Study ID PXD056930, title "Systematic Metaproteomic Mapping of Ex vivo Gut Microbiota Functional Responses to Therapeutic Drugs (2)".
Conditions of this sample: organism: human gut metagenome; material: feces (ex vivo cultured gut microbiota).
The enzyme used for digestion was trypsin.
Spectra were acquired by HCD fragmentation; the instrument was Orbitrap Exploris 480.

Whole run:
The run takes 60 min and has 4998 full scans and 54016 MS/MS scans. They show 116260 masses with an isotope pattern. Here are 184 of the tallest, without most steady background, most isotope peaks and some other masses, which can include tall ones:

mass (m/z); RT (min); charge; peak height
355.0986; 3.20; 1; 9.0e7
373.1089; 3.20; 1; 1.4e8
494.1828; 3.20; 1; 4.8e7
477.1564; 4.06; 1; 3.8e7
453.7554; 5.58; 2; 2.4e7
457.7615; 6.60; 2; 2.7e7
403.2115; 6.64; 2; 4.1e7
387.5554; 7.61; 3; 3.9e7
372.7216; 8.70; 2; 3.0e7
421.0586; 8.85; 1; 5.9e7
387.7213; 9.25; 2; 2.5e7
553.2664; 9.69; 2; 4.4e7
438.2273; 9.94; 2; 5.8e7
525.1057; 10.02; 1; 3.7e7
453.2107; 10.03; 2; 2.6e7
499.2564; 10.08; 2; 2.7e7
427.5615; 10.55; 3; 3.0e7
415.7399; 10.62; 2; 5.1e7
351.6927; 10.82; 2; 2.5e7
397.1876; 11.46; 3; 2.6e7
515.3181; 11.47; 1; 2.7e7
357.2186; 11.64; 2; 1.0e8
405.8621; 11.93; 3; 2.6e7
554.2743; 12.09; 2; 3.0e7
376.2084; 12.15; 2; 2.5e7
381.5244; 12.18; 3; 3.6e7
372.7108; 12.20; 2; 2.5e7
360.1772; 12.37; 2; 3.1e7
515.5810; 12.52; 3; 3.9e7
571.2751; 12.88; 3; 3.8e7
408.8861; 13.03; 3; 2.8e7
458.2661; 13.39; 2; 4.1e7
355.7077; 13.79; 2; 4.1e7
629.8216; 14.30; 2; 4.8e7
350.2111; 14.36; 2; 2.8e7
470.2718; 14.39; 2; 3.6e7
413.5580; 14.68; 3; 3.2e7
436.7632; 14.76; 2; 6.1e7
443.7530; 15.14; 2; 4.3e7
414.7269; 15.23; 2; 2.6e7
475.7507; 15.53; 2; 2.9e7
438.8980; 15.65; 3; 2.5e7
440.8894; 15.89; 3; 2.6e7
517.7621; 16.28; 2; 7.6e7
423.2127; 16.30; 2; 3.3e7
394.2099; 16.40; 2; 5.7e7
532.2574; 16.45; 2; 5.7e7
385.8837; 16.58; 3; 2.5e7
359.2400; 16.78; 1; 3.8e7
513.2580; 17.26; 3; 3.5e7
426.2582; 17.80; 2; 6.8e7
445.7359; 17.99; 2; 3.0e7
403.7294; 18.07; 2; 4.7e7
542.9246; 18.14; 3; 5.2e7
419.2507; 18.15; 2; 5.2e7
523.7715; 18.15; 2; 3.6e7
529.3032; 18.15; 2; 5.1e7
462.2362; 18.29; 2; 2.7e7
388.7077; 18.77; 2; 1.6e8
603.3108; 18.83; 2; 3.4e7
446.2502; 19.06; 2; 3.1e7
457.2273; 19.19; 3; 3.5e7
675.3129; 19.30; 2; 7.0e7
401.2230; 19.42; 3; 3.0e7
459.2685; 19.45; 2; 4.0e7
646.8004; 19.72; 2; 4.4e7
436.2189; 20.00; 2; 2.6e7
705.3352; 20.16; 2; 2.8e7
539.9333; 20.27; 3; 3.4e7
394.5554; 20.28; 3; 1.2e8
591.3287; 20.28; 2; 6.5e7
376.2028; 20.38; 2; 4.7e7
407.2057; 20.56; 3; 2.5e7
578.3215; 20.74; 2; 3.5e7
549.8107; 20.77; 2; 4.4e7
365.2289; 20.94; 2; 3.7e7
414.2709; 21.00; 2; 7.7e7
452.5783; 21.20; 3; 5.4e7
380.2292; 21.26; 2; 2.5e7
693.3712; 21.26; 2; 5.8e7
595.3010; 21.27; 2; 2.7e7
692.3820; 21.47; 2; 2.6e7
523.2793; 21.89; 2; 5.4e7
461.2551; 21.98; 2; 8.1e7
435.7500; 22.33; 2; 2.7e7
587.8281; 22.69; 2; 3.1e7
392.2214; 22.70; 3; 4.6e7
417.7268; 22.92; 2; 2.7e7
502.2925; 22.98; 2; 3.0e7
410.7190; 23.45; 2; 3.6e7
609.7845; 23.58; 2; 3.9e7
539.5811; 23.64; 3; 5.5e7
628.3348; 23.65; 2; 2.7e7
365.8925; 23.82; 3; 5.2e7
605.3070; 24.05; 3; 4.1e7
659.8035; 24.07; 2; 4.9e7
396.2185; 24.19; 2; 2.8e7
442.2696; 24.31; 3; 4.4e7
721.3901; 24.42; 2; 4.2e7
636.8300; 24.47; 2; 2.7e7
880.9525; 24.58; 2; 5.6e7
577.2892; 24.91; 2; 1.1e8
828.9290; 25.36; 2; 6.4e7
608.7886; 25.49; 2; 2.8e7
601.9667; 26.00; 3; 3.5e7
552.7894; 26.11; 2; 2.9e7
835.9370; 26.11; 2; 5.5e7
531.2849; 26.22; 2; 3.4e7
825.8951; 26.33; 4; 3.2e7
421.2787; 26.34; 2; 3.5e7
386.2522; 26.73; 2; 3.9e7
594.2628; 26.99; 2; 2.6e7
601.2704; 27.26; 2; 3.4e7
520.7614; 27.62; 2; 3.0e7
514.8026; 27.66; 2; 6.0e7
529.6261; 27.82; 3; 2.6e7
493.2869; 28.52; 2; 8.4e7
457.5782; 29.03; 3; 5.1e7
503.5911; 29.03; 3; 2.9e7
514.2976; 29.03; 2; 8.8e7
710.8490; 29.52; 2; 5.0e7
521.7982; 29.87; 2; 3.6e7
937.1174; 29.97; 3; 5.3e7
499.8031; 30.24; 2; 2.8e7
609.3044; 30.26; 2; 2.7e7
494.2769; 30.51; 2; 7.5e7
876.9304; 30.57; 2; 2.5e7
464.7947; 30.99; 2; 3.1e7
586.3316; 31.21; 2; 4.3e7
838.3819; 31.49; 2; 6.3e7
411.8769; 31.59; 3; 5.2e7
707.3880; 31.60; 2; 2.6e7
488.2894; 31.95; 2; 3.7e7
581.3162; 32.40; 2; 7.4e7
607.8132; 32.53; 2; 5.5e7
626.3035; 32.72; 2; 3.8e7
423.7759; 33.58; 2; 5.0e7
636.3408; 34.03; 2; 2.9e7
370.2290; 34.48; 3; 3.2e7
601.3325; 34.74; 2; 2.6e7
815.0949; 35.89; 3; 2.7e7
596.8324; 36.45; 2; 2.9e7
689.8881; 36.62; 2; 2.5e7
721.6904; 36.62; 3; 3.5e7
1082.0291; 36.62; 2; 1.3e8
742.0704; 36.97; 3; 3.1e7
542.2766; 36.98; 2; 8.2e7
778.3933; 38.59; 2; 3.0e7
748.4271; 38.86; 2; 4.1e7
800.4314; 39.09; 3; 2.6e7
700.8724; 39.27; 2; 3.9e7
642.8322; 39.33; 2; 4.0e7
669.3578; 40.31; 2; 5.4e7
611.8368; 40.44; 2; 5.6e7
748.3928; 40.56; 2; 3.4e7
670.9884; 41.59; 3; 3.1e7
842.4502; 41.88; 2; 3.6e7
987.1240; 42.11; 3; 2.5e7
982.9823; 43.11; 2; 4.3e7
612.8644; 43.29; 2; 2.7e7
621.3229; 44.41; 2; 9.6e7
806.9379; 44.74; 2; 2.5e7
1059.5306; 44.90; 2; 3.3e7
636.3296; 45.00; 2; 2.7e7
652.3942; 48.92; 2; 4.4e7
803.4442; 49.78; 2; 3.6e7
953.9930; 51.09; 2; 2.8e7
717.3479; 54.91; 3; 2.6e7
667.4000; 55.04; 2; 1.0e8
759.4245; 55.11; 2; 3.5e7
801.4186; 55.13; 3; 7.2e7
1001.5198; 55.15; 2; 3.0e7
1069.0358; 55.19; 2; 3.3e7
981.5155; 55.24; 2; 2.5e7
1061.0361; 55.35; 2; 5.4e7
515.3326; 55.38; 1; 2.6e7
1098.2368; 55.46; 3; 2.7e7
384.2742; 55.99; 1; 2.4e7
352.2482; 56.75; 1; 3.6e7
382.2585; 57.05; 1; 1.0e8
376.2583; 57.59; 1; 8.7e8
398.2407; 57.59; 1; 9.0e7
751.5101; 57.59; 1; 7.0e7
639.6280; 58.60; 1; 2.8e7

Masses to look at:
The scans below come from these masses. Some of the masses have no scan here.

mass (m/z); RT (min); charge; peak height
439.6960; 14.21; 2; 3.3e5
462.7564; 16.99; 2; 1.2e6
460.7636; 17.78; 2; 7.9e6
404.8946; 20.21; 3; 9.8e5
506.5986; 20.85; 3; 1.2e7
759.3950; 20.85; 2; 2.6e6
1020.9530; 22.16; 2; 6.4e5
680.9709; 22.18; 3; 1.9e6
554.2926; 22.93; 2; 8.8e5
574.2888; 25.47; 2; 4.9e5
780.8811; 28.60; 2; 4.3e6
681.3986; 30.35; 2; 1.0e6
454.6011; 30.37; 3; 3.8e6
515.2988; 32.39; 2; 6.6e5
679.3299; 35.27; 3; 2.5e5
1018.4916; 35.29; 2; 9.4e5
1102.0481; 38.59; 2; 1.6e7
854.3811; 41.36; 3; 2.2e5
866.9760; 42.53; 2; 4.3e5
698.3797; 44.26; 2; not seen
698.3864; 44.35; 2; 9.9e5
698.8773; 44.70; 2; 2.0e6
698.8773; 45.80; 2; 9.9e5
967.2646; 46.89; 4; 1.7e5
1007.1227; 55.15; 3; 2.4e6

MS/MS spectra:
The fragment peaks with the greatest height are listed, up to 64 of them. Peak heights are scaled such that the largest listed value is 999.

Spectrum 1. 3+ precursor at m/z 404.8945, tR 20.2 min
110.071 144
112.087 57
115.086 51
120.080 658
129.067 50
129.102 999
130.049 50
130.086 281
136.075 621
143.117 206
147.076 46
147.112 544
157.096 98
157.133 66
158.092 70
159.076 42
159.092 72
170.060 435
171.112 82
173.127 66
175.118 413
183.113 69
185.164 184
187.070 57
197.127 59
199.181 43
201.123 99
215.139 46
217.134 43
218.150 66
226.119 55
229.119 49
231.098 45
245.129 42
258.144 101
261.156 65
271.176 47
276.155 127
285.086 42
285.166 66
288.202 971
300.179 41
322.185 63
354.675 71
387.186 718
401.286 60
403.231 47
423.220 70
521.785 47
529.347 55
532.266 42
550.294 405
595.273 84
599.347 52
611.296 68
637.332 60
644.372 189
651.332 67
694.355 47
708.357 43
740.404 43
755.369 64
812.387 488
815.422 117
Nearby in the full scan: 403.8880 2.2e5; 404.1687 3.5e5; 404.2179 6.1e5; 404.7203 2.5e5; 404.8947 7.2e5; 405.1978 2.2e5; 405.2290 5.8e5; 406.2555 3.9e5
First choice: LGARPSVEDIR
Probability correct: 99%
Explained peaks: 288.202 y(2), 175.118 y(1), 550.294 y(10)(2+), 143.117 a(2), 815.422 y(7), 171.112 b(2), 158.092 y(1)-17, 285.166 GAR internal, 112.087 immonium R-17, 403.231 y(3), 521.785 y(9)(2+), 271.176 y(2)-17, 532.266 y(4)

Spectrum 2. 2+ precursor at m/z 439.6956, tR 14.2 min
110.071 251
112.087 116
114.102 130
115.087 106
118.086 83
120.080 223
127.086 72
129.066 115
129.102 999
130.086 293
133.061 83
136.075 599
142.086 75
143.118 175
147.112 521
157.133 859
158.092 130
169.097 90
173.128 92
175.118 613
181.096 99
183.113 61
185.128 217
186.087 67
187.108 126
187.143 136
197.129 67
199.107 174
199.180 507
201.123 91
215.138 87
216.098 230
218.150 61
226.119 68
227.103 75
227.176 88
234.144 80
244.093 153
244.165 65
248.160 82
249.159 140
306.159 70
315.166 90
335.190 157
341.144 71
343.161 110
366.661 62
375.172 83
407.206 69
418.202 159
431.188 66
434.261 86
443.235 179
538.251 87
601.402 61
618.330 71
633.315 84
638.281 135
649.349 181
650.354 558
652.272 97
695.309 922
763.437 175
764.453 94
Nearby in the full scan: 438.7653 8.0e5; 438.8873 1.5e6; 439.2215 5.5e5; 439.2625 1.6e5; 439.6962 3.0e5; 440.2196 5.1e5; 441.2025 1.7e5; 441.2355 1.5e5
First choice: unassigned

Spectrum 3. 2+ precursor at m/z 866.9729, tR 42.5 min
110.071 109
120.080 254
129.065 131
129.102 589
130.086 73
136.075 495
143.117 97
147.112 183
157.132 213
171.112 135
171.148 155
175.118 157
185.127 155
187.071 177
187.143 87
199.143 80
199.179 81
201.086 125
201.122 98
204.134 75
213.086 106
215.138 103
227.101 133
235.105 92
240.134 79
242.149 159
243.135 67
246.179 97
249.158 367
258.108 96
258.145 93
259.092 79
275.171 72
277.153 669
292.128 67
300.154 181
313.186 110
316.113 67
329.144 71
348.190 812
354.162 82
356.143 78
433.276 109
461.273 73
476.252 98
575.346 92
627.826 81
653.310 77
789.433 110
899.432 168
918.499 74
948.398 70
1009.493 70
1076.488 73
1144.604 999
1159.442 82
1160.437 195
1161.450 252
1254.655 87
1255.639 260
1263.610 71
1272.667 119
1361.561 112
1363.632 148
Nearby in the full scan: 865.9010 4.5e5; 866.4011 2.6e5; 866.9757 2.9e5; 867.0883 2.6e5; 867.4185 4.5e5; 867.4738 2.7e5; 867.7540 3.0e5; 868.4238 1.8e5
First choice: LYAIQPEETLTLDVK
Probability correct: 99%
Explained peaks: 1144.604 y(10), 348.190 b(3), 277.153 b(2), 129.102 y(1)-18, 136.075 immonium Y, 249.158 a(2), 1255.639 y(11)-17, 157.132 AI-28 internal, 147.112 y(1), 242.149 IQ internal, 185.127 AI internal, 227.101 PE internal, 1272.667 y(11), 313.186 AIQ internal, 433.276 a(4), 215.138 TL internal, 246.179 y(2), 235.105 YA internal, 1254.655 y(11)-18, 187.143 TL-28 internal, 627.826 y(11)-18(2+), 259.092 EE internal, 356.143 PEE internal, 918.499 y(8), 130.086 y(1)-17, 461.273 b(4)

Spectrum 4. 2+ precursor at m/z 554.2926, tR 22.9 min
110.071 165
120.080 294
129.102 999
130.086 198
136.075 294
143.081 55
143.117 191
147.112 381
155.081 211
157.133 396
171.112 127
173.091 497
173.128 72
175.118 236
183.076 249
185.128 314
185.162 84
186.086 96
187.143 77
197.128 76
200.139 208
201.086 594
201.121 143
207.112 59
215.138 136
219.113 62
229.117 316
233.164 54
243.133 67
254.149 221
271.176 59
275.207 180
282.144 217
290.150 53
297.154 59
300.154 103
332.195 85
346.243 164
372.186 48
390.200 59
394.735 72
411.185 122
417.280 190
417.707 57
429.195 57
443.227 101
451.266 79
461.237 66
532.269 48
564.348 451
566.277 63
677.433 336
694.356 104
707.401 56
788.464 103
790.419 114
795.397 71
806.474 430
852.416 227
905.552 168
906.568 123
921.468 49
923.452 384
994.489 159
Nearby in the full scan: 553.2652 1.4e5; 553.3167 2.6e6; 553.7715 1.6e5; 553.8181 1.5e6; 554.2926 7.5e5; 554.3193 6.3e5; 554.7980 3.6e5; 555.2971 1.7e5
First choice: LAAGTQDYLR
Probability correct: 99%
Explained peaks: 157.133 a(2), 923.452 y(8), 185.128 b(2), 136.075 immonium Y, 175.118 y(1), 852.416 y(7), 994.489 y(9), 694.356 y(5), 451.266 y(3), 795.397 y(6), 271.176 y(2)-17, 417.707 y(7)-18(2+)
Looks chimeric with: EAVEIFAAKK (2+, m/z 553.32): 147.112 y(1), 201.086 b(2), 275.207 y(2), 300.154 b(3), 346.243 y(3), 417.280 y(4), 429.195 b(4), 564.348 y(5), 677.433 y(6), 806.474 y(7)

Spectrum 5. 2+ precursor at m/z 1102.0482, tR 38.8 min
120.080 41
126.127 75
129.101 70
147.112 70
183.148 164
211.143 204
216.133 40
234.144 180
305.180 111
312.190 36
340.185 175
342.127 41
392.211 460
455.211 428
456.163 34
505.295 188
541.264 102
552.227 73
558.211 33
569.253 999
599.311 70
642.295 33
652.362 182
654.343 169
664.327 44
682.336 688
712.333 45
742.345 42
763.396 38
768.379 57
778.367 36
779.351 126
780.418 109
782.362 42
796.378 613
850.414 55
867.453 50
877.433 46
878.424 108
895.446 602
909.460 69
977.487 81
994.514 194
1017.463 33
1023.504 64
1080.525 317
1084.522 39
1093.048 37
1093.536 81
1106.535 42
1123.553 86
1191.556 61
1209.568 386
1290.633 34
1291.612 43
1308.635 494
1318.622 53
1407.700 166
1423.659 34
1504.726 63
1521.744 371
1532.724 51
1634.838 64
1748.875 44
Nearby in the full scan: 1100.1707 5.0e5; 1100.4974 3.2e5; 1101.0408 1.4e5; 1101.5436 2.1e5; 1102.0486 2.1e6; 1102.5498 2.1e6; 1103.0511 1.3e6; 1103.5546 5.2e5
First choice: unassigned

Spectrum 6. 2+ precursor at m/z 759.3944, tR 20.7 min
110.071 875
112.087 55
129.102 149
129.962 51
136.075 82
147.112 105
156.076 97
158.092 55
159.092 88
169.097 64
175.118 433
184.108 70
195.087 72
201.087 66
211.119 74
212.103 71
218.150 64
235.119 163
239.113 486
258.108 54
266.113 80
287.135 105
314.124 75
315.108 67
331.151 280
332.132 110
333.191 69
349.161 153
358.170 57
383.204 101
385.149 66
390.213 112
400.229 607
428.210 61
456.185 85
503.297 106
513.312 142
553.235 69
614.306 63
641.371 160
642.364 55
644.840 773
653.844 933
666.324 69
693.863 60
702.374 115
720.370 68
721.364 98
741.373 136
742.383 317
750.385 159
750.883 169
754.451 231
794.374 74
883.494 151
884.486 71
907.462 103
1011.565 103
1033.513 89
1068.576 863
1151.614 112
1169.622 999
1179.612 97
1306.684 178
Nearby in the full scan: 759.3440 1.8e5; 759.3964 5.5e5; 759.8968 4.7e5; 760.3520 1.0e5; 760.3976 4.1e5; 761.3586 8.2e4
First choice: NPHTGQEIQIPAGR
Probability correct: 99%
Explained peaks: 1169.622 y(11), 653.844 y(12)(2+), 110.071 immonium H, 1068.576 y(10), 644.840 y(12)-18(2+), 400.229 y(4), 239.113 HT internal, 175.118 y(1), 331.151 b(3)-18, 754.451 y(7), 1306.684 y(12), 750.883 parent-17(2+), 235.119 PH internal, 641.371 y(6), 750.385 parent-18(2+), 349.161 b(3), 883.494 y(8), 513.312 y(5), 702.374 y(13)(2+), 1151.614 y(11)-18, 332.132 b(3)-17, 287.135 TGQ internal, 1011.565 y(9), 383.204 y(4)-17, 211.119 HT-28 internal, 212.103 b(2), 184.108 a(2), 169.097 PA internal, 428.210 GQEI internal, 693.863 y(13)-17(2+), 112.087 immonium R-17, 158.092 y(1)-17, 258.108 QE internal

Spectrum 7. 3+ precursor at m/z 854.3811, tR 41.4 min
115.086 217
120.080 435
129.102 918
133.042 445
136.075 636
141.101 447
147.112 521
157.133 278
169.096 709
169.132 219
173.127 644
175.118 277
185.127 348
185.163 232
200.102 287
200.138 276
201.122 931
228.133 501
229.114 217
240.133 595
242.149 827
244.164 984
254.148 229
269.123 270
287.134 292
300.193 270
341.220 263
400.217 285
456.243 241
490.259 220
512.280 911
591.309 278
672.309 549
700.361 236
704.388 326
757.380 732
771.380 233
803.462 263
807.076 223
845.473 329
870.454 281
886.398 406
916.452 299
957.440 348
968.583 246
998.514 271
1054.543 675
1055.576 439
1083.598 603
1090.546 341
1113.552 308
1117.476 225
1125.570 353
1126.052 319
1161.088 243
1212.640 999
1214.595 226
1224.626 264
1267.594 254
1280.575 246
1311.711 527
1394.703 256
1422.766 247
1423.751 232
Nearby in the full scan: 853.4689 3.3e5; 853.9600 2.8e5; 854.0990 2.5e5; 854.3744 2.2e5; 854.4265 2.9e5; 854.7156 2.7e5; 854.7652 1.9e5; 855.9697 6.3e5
First choice: IQVDVLDC[+57.0215]LGC[+57.0215]GNC[+57.0215]ADVC[+57.0215]PGNPK
Probability correct: 99%
Explained peaks: 244.164 y(2), 129.102 y(1)-18, 512.280 y(5), 242.149 b(2), 672.309 y(6), 147.112 y(1), 133.042 immonium C(cam), 886.398 y(8), 957.440 y(9), 1113.552 b(10), 269.123 PGN internal, 341.220 b(3), 456.243 b(4), 771.380 y(7), 1117.476 y(10)

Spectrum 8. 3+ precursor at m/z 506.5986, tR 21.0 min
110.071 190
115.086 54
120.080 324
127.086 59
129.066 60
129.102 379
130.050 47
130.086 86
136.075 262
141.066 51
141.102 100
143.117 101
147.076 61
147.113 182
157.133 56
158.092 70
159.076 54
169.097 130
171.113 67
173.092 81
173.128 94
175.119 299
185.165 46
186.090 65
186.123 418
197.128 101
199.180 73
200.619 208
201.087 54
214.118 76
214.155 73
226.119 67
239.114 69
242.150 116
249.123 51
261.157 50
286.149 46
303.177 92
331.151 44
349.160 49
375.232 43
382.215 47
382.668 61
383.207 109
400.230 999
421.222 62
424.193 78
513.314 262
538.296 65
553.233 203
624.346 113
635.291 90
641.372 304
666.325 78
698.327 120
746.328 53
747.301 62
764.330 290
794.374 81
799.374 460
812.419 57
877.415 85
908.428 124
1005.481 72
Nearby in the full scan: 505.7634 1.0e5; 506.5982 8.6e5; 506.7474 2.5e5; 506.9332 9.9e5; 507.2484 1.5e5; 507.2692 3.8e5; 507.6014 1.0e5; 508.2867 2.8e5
Same neutral mass as scan 6, at another charge and at about the same time. The peaks in common include scan 6's b(3), y(1), y(4), y(5) and y(6).
First choice: NPHTGQEIQIPAGR
Probability correct: 99%
Explained peaks: 400.230 y(4), 641.372 y(6), 175.119 y(1), 764.330 b(7), 513.314 y(5), 200.619 y(4)(2+), 110.071 immonium H, 169.097 PA internal, 242.150 IQ internal, 624.346 y(6)-17, 383.207 y(4)-17, 141.102 PA-28 internal, 303.177 y(3), 635.291 b(6), 877.415 b(8), 424.193 HTGQ internal, 214.155 IQ-28 internal, 1005.481 b(9), 158.092 y(1)-17, 239.114 HT internal, 226.119 PAG internal, 747.301 b(7)-17, 382.668 b(7)(2+), 129.066 AG internal, 159.076 TG internal, 746.328 b(7)-18, 141.066 TG-18 internal, 349.160 b(3), 286.149 y(3)-17, 331.151 b(3)-18

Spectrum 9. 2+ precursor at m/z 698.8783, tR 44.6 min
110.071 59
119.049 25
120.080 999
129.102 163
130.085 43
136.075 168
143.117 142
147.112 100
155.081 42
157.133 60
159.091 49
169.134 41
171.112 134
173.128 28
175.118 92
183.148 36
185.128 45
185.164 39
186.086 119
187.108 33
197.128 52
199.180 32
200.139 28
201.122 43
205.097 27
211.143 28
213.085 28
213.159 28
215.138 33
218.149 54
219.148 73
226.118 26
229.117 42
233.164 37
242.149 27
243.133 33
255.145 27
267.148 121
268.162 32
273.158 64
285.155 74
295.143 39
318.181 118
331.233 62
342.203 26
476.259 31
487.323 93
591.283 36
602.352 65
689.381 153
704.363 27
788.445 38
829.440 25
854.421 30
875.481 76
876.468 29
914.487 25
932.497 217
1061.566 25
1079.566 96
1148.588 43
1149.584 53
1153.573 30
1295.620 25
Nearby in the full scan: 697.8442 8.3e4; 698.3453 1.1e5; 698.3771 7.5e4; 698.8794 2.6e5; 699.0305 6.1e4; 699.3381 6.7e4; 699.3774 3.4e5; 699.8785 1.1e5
First choice: GLFFGSVSN[+0.9840]GVLAK
Probability correct: 99%
Explained peaks: 120.080 immonium F, 932.497 y(10), 129.102 y(1)-18, 689.381 y(7), 143.117 a(2), 171.112 b(2), 267.148 FF-28 internal, 318.181 b(3), 147.112 y(1), 1079.566 y(11), 487.323 y(5), 875.481 y(9), 602.352 y(6), 331.233 y(3), 157.133 LA-28 internal, 218.149 y(2), 185.128 LA internal, 201.122 y(2)-17, 130.085 y(1)-17, 295.143 FF internal, 185.164 VL-28 internal, 788.445 y(8), 591.283 b(6)-18, 187.108 SV internal, 200.139 y(2)-18, 213.159 VL internal, 205.097 FG internal, 914.487 y(10)-18, 1061.566 y(11)-18

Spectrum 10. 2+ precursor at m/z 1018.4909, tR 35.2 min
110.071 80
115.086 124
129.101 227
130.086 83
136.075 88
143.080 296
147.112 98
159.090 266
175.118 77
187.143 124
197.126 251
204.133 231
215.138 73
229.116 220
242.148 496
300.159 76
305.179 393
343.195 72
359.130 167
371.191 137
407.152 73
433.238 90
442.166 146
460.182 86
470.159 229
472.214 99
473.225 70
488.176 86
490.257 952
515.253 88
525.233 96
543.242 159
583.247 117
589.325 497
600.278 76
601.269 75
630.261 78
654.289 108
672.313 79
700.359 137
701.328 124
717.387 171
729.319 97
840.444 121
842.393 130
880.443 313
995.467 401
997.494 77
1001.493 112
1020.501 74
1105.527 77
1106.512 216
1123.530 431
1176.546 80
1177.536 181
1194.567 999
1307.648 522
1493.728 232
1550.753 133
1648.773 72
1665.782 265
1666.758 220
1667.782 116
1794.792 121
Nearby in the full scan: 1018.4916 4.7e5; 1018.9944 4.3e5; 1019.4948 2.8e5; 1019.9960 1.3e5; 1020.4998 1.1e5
First choice: AAVEN[+0.9840]GWLAQDYQVGQTGK
Probability correct: 99%
Explained peaks: 1194.567 y(11), 490.257 y(5), 1307.648 y(12), 589.325 y(6), 242.148 b(3), 1123.530 y(10), 995.467 y(9), 305.179 y(3), 880.443 y(8), 143.080 b(2), 159.090 immonium W, 1665.782 y(15), 1493.728 y(13), 204.133 y(2), 129.101 y(1)-18, 229.116 VE internal, 1106.512 y(10)-17, 1177.536 y(11)-17, 717.387 y(7), 359.130 N[+0.9840]GW internal, 543.242 b(6), 700.359 y(7)-17, 371.191 b(4), 1550.753 y(14), 842.393 b(8), 115.086 a(2), 1794.792 y(16), 472.214 N[+0.9840]GWL internal, 147.112 y(1), 729.319 b(7), 525.233 b(6)-18, 433.238 y(4), 136.075 immonium Y, 488.176 EN[+0.9840]GW internal, 130.086 y(1)-17, 1176.546 y(11)-18, 1105.527 y(10)-18, 407.152 QDY internal, 1648.773 y(15)-17, 343.195 a(4), 473.225 y(5)-17

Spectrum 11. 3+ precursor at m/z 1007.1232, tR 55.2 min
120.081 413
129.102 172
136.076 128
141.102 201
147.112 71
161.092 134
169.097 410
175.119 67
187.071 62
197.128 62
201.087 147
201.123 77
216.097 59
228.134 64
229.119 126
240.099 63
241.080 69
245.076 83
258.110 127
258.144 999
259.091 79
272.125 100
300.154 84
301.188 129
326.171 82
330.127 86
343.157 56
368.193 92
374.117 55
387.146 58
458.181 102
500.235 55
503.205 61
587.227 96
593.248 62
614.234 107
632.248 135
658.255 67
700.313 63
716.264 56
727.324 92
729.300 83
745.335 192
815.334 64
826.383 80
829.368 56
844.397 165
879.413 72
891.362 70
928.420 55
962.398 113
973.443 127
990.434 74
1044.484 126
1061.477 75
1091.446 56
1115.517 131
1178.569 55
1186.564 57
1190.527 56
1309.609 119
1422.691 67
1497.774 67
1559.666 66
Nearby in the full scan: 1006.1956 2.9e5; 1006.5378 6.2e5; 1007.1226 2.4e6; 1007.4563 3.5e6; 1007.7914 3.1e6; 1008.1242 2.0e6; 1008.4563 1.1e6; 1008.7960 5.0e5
First choice: ADSQTEIVEAAADEEFVEVAAEAEEQPAA
Probability correct: 90%
Explained peaks: 258.144 y(3), 120.081 immonium F, 169.097 PA internal, 141.102 PA-28 internal, 745.335 b(7), 844.397 b(8), 201.087 EA internal, 632.248 b(6), 161.092 y(2), 1115.517 b(11), 973.443 b(9), 258.110 EQ internal, 229.119 VE internal, 1044.484 b(10), 614.234 b(6)-18, 272.125 EAA internal, 727.324 b(7)-18, 368.193 y(4)-18, 330.127 EAE internal, 300.154 VEA internal, 245.076 DE internal, 826.383 b(8)-18, 259.091 EE internal, 201.123 VE-28 internal, 241.080 EE-18 internal, 1559.666 b(15), 240.099 EQ-18 internal, 187.071 b(2), 503.205 b(5), 216.097 SQ internal, 1186.564 b(12), 343.157 EAAA internal, 374.117 DEE internal

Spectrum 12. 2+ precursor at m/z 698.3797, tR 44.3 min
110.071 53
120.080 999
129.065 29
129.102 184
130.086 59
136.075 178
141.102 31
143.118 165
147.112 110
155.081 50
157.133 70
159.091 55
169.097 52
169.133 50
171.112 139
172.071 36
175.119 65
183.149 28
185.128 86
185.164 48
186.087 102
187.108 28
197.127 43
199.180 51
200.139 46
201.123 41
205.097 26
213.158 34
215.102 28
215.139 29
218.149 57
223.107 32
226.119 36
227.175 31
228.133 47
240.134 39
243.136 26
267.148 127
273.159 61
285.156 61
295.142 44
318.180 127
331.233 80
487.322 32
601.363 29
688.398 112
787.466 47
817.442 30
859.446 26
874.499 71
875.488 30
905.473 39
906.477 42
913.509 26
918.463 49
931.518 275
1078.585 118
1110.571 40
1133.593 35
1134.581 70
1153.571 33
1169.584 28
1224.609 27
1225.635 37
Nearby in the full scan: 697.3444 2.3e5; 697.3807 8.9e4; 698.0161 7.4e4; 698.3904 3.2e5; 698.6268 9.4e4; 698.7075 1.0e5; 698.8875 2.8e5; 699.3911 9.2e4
Relative to scan 9, this peptide measures about 1.00 Da lighter. Shared peaks include scan 9's b(2), b(3), y(1), y(2), y(3) and y(5). Moved by the same mass: that scan's y(6) to 601.363, y(7) to 688.398, y(8) to 787.466, y(9) to 874.499, y(10) to 931.518.
First choice: GLFFGSVSNGVLAK
Probability correct: 90%
Explained peaks: 120.080 immonium F, 931.518 y(10), 129.102 y(1)-18, 143.118 a(2), 171.112 b(2), 318.180 b(3), 267.148 FF-28 internal, 1078.585 y(11), 688.398 y(7), 147.112 y(1), 185.128 LA internal, 331.233 y(3), 874.499 y(9), 157.133 LA-28 internal, 130.086 y(1)-17, 218.149 y(2), 169.097 SV-18 internal, 185.164 VL-28 internal, 787.466 y(8), 200.139 y(2)-18, 295.142 FF internal, 201.123 y(2)-17, 172.071 NG internal, 213.158 VL internal, 487.322 y(5), 601.363 y(6), 187.108 SV internal, 913.509 y(10)-18, 205.097 FG internal

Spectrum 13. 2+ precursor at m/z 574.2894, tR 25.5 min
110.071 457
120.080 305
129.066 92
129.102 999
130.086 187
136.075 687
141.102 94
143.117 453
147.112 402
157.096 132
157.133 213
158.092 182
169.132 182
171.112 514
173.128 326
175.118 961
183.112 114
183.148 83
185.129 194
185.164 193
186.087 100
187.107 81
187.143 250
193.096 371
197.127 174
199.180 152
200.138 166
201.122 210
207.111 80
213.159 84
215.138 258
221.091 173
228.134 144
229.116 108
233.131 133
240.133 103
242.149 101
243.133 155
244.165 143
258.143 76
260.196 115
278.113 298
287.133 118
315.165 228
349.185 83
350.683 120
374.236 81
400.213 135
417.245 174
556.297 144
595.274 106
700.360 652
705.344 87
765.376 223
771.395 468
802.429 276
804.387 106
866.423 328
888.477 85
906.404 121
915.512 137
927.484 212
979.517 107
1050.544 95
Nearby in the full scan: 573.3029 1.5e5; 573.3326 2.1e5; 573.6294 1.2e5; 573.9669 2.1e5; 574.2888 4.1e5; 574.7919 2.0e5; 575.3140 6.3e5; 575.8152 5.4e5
First choice: GYGVAPADLER
Probability correct: 99%
Explained peaks: 175.118 y(1), 136.075 immonium Y, 700.360 y(6), 771.395 y(7), 193.096 a(2), 278.113 b(3), 927.484 y(9), 158.092 y(1)-17, 417.245 y(3), 221.091 b(2), 228.134 GVA internal, 400.213 y(3)-17, 350.683 y(6)(2+), 287.133 y(2)-17, 240.133 APA internal

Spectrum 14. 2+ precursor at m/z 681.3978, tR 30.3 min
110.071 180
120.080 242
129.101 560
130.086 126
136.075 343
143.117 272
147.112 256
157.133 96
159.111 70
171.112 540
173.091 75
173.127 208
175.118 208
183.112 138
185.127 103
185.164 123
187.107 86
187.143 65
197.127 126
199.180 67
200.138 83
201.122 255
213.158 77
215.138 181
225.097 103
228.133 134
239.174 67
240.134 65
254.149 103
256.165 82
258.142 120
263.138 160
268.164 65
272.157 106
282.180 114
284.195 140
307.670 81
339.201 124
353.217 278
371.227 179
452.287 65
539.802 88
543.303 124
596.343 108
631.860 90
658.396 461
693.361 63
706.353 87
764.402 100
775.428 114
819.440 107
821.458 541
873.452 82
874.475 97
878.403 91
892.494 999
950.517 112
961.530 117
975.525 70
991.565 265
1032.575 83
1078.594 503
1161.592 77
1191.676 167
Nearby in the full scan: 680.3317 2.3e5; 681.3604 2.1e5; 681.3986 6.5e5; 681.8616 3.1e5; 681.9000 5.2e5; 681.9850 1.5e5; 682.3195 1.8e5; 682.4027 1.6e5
First choice: VALSVAYGALNRK
Probability correct: 99%
Explained peaks: 892.494 y(8), 129.101 y(1)-18, 821.458 y(7), 171.112 b(2), 1078.594 y(10), 658.396 y(6), 136.075 immonium Y, 353.217 b(4)-18, 143.117 a(2), 991.565 y(9), 147.112 y(1), 201.122 LS internal, 173.127 LS-28 internal, 371.227 b(4), 1191.676 y(11), 284.195 b(3), 183.112 LS-18 internal, 228.133 LN internal, 130.086 y(1)-17, 258.142 SVA internal, 596.343 y(11)(2+), 272.157 ALS internal, 254.149 ALS-18 internal, 185.127 AL internal, 157.133 AL-28 internal, 631.860 y(12)(2+), 539.802 y(10)(2+), 187.107 SV internal, 200.138 LN-28 internal, 159.111 SV-28 internal, 452.287 b(5)-18, 240.134 SVA-18 internal

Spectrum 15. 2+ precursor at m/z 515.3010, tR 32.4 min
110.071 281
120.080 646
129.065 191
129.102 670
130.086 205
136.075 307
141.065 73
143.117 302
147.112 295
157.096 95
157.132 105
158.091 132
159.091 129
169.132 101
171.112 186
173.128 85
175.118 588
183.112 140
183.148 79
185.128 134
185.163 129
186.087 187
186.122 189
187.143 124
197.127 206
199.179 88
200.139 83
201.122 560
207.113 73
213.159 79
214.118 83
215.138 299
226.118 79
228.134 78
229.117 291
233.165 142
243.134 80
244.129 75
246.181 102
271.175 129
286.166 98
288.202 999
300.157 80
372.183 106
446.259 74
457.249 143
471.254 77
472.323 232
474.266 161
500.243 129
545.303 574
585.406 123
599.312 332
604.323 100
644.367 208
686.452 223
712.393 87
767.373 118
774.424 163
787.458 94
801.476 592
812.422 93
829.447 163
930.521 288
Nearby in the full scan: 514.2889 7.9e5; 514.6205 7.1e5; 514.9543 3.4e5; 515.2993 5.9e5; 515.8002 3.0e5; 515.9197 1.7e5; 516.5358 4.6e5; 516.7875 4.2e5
First choice: VEDTIAILR
Probability correct: 99%
Explained peaks: 288.202 y(2), 801.476 y(7), 175.118 y(1), 201.122 a(2), 229.117 b(2), 930.521 y(8), 472.323 y(4), 686.452 y(6), 457.249 y(8)-17(2+), 158.091 y(1)-17, 271.175 y(2)-17, 585.406 y(5)

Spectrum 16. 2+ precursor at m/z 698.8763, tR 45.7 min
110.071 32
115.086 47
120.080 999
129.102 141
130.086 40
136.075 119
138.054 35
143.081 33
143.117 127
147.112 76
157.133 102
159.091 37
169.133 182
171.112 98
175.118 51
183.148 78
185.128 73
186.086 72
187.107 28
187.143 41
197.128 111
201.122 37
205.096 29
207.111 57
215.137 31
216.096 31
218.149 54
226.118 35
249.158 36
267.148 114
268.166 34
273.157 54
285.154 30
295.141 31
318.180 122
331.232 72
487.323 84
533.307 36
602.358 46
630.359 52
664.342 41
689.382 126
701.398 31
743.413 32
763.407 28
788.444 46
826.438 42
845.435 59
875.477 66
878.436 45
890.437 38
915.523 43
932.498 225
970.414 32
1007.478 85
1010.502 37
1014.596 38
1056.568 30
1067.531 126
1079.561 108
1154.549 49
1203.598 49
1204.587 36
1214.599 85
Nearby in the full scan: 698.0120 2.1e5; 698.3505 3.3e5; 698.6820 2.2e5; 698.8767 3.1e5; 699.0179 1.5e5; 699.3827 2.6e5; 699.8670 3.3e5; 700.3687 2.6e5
The same precursor as scan 9. The peaks in common include that scan's y(2), y(3), y(5), y(7), y(8), y(9), y(10) and y(11).
First choice: GLFFGSVSN[+0.9840]GVLAK
Probability correct: 99%
Explained peaks: 120.080 immonium F, 932.498 y(10), 129.102 y(1)-18, 143.117 a(2), 689.382 y(7), 318.180 b(3), 267.148 FF-28 internal, 1079.561 y(11), 157.133 LA-28 internal, 171.112 b(2), 487.323 y(5), 147.112 y(1), 185.128 LA internal, 331.232 y(3), 875.477 y(9), 218.149 y(2), 788.444 y(8), 130.086 y(1)-17, 201.122 y(2)-17, 295.141 FF internal, 205.096 FG internal, 187.107 SV internal

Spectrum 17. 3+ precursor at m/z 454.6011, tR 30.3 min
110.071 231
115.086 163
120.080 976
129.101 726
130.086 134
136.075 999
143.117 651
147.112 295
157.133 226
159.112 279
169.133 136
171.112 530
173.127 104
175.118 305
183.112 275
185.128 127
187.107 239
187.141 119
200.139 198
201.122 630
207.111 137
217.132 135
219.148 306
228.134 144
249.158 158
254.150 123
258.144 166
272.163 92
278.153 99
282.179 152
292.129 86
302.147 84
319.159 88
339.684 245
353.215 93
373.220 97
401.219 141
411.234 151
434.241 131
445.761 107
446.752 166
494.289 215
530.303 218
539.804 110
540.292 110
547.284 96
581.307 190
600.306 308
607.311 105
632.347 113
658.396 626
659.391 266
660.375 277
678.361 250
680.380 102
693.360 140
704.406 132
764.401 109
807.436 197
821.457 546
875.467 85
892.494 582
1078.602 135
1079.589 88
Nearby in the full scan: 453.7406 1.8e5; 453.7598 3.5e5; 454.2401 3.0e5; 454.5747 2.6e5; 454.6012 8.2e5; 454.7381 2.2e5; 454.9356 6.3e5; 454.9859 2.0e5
The same neutral mass as scan 14, in a different charge state and at about the same time. Shared peaks include scan 14's b(2), y(1), y(6), y(7), y(8), y(10) and y(10)(2+).
First choice: VALSVAYGALNRK
Probability correct: 99%
Explained peaks: 136.075 immonium Y, 129.101 y(1)-18, 143.117 a(2), 658.396 y(6), 892.494 y(8), 821.457 y(7), 171.112 b(2), 147.112 y(1), 258.144 SVA internal, 446.752 y(8)(2+), 411.234 y(7)(2+), 1078.602 y(10), 130.086 y(1)-17, 539.804 y(10)(2+), 353.215 b(4)-18, 292.129 AYG internal, 875.467 y(8)-17

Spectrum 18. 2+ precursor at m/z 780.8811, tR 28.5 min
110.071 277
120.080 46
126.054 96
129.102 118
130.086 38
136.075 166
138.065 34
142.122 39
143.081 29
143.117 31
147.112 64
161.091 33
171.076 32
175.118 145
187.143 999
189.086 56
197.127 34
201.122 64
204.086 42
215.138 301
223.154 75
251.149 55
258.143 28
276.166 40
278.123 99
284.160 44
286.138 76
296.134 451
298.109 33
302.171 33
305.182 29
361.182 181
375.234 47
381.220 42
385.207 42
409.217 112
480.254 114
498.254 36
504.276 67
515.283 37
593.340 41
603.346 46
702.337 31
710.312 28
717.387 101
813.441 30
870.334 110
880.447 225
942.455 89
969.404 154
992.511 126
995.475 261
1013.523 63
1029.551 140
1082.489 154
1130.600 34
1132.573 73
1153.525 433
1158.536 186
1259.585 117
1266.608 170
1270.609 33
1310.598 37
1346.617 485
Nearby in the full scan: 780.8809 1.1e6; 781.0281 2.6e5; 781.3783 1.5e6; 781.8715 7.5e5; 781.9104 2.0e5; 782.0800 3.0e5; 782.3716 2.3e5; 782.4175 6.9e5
First choice: TISTYDYNVEVTR
Probability correct: 99%
Explained peaks: 187.143 a(2), 1346.617 y(11), 215.138 b(2), 995.475 y(8), 880.447 y(7), 1158.536 y(9), 136.075 immonium Y, 175.118 y(1), 1259.585 y(10), 717.387 y(6), 504.276 y(4), 201.122 IS internal, 189.086 ST internal, 375.234 y(3), 603.346 y(5), 284.160 b(3)-18, 385.207 b(4)-18, 276.166 y(2), 197.127 b(2)-18, 302.171 b(3), 161.091 ST-28 internal, 171.076 ST-18 internal

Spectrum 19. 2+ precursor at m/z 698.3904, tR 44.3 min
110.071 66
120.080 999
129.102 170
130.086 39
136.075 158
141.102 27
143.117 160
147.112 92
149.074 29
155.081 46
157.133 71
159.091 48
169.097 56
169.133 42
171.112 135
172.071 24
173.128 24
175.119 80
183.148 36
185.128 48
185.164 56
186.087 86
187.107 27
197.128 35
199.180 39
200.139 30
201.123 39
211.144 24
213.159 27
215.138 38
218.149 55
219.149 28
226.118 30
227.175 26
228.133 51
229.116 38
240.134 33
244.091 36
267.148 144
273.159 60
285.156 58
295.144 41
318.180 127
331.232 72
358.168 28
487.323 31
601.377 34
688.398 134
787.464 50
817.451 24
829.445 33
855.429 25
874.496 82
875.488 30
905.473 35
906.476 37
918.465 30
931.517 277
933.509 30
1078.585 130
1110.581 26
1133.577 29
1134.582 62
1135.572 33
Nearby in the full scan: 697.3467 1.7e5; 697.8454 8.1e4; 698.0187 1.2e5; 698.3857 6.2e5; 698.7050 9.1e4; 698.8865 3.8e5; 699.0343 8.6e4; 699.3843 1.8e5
The same precursor as scan 12 and at about the same time. Recurring here: that scan's y(2), y(3), y(5), y(7), y(8), y(9), y(10) and y(11).
First choice: GLFFGSVSNGVLAK
Probability correct: 90%
Explained peaks: 120.080 immonium F, 931.517 y(10), 129.102 y(1)-18, 143.117 a(2), 267.148 FF-28 internal, 171.112 b(2), 688.398 y(7), 1078.585 y(11), 318.180 b(3), 147.112 y(1), 874.496 y(9), 331.232 y(3), 157.133 LA-28 internal, 185.164 VL-28 internal, 169.097 SV-18 internal, 218.149 y(2), 787.464 y(8), 185.128 LA internal, 295.144 FF internal, 201.123 y(2)-17, 130.086 y(1)-17, 487.323 y(5), 200.139 y(2)-18, 358.168 VSNG internal, 213.159 VL internal, 187.107 SV internal, 172.071 NG internal

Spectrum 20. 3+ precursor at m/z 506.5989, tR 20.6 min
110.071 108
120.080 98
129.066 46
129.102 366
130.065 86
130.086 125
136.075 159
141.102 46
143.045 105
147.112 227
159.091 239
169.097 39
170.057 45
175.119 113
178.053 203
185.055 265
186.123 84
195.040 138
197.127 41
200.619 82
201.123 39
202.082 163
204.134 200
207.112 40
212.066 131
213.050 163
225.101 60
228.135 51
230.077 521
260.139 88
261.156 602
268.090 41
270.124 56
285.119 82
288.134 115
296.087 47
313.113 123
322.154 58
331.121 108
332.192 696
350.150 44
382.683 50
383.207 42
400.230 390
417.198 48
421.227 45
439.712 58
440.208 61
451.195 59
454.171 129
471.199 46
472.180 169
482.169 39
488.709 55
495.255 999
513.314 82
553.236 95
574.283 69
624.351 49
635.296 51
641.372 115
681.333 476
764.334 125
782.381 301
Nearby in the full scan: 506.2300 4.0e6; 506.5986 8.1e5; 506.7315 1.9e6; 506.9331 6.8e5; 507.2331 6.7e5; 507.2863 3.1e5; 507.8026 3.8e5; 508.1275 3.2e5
Same neutral mass as scan 6, in a different charge state and at about the same time. Shared peaks include that scan's y(1), y(4), y(5) and y(6).
First choice: NPHTGQEIQIPAGR
Probability correct: 90%
Explained peaks: 400.230 y(4), 764.334 b(7), 641.372 y(6), 175.119 y(1), 110.071 immonium H, 513.314 y(5), 200.619 y(4)(2+), 624.351 y(6)-17, 383.207 y(4)-17
Looks chimeric with: DNTWYAGGK (2+, m/z 506.23): 147.112 y(1), 204.134 y(2), 230.077 b(2), 261.156 y(3), 332.192 y(4), 495.255 y(5), 681.333 y(6), 782.381 y(7)

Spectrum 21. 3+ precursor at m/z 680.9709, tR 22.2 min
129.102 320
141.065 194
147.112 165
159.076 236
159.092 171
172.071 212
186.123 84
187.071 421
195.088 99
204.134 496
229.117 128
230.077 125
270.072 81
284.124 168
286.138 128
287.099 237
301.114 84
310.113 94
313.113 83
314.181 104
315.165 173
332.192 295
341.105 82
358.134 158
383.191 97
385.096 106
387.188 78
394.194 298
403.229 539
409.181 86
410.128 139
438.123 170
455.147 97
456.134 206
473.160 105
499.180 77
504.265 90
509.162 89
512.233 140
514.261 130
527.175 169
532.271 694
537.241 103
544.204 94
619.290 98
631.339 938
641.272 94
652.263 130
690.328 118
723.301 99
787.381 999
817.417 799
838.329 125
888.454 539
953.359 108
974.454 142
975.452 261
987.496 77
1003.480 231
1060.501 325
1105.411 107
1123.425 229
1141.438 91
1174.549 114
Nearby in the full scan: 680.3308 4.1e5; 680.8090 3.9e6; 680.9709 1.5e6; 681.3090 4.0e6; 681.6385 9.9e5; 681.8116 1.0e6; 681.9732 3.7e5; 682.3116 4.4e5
First choice: GHDVQDADDTSIPADVEEK
Probability correct: 99%
Explained peaks: 787.381 y(7), 129.102 y(1)-18, 394.194 y(7)(2+), 1123.425 b(11)-18, 284.124 PAD internal, 147.112 y(1), 512.233 PADVE internal, 652.263 b(6), 286.138 ADV internal, 838.329 b(8), 690.328 y(6), 953.359 b(9), 537.241 b(5), 723.301 b(7), 195.088 b(2), 619.290 y(5), 383.191 PADV internal, 641.272 PADVEE internal, 310.113 b(3), 1141.438 b(11), 504.265 y(4), 409.181 b(4), 387.188 y(3)-18, 987.496 y(9)

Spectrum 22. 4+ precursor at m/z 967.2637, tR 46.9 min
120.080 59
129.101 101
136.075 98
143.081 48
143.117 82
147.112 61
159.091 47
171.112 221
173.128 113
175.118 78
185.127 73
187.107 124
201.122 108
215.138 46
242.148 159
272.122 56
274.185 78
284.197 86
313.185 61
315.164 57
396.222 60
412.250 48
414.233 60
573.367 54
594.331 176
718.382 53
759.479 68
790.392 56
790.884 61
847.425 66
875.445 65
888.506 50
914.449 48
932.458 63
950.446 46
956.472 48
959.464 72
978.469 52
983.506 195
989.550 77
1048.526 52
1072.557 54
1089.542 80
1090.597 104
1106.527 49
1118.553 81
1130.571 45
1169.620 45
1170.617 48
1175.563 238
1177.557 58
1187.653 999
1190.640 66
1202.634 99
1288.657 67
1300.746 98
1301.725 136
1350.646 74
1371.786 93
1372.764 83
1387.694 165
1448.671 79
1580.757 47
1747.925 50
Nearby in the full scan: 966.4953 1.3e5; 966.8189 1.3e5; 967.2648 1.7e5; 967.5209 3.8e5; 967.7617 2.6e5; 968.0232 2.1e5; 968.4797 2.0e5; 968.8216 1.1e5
First choice: VALQTAAAVMGGTQSLHTNSKDEALALPTTESVTIALR
Probability correct: 90%
Explained peaks: 1187.653 y(11), 171.112 b(2), 594.331 y(11)(2+), 242.148 AAV internal, 1090.597 y(10), 1300.746 y(12), 1371.786 y(13), 284.197 b(3), 143.117 a(2), 175.118 y(1), 989.550 y(9), 759.479 y(7), 313.185 ALQ internal, 414.233 ALQT internal, 315.164 TAAA internal, 573.367 y(5), 888.506 y(8), 412.250 b(4), 1170.617 y(11)-17

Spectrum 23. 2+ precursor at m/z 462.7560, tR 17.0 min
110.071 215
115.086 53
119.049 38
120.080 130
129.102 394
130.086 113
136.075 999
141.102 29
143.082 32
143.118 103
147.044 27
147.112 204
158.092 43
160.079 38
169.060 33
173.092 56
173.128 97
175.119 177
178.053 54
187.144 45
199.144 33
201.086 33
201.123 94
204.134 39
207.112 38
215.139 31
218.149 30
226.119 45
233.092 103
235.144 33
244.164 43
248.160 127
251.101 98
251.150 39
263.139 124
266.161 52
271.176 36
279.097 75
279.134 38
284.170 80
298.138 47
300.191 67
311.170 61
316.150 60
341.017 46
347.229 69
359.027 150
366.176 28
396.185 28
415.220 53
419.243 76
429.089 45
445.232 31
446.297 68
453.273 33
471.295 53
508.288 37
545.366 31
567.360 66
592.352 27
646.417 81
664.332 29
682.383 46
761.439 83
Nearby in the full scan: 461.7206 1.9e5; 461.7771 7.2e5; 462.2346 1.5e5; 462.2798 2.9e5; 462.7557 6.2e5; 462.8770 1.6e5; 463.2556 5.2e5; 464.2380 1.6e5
First choice: YDTVVVTK
Probability correct: 99%
Explained peaks: 136.075 immonium Y, 129.102 y(1)-18, 147.112 y(1), 248.160 y(2), 130.086 y(1)-17, 251.101 a(2), 761.439 y(7), 646.417 y(6), 279.097 b(2), 347.229 y(3), 446.297 y(4), 300.191 TVV internal, 316.150 DTV internal, 415.220 DTVV internal, 298.138 DTV-18 internal, 545.366 y(5), 215.139 y(4)-17(2+)

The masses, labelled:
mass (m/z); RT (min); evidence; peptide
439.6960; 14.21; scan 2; unknown
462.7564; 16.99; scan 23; YDTVVVTK
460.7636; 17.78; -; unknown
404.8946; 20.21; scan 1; LGARPSVEDIR
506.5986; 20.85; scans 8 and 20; NPHTGQEIQIPAGR
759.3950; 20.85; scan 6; NPHTGQEIQIPAGR
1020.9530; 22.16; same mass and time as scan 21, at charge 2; GHDVQDADDTSIPADVEEK
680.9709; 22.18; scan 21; GHDVQDADDTSIPADVEEK
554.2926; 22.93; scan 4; LAAGTQDYLR
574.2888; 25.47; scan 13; GYGVAPADLER
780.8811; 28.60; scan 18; TISTYDYNVEVTR
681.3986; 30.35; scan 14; VALSVAYGALNRK
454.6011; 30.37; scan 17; VALSVAYGALNRK
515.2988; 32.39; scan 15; VEDTIAILR
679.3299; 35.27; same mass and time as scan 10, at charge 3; AAVEN[+0.9840]GWLAQDYQVGQTGK
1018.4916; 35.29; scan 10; AAVEN[+0.9840]GWLAQDYQVGQTGK
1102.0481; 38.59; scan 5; unknown
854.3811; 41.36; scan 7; IQVDVLDC[+57.0215]LGC[+57.0215]GNC[+57.0215]ADVC[+57.0215]PGNPK
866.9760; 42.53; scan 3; LYAIQPEETLTLDVK
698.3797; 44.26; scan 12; GLFFGSVSNGVLAK
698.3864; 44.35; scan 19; GLFFGSVSNGVLAK
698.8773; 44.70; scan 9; GLFFGSVSN[+0.9840]GVLAK
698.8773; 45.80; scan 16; GLFFGSVSN[+0.9840]GVLAK
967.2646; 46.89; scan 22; VALQTAAAVMGGTQSLHTNSKDEALALPTTESVTIALR
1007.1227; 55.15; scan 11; ADSQTEIVEAAADEEFVEVAAEAEEQPAA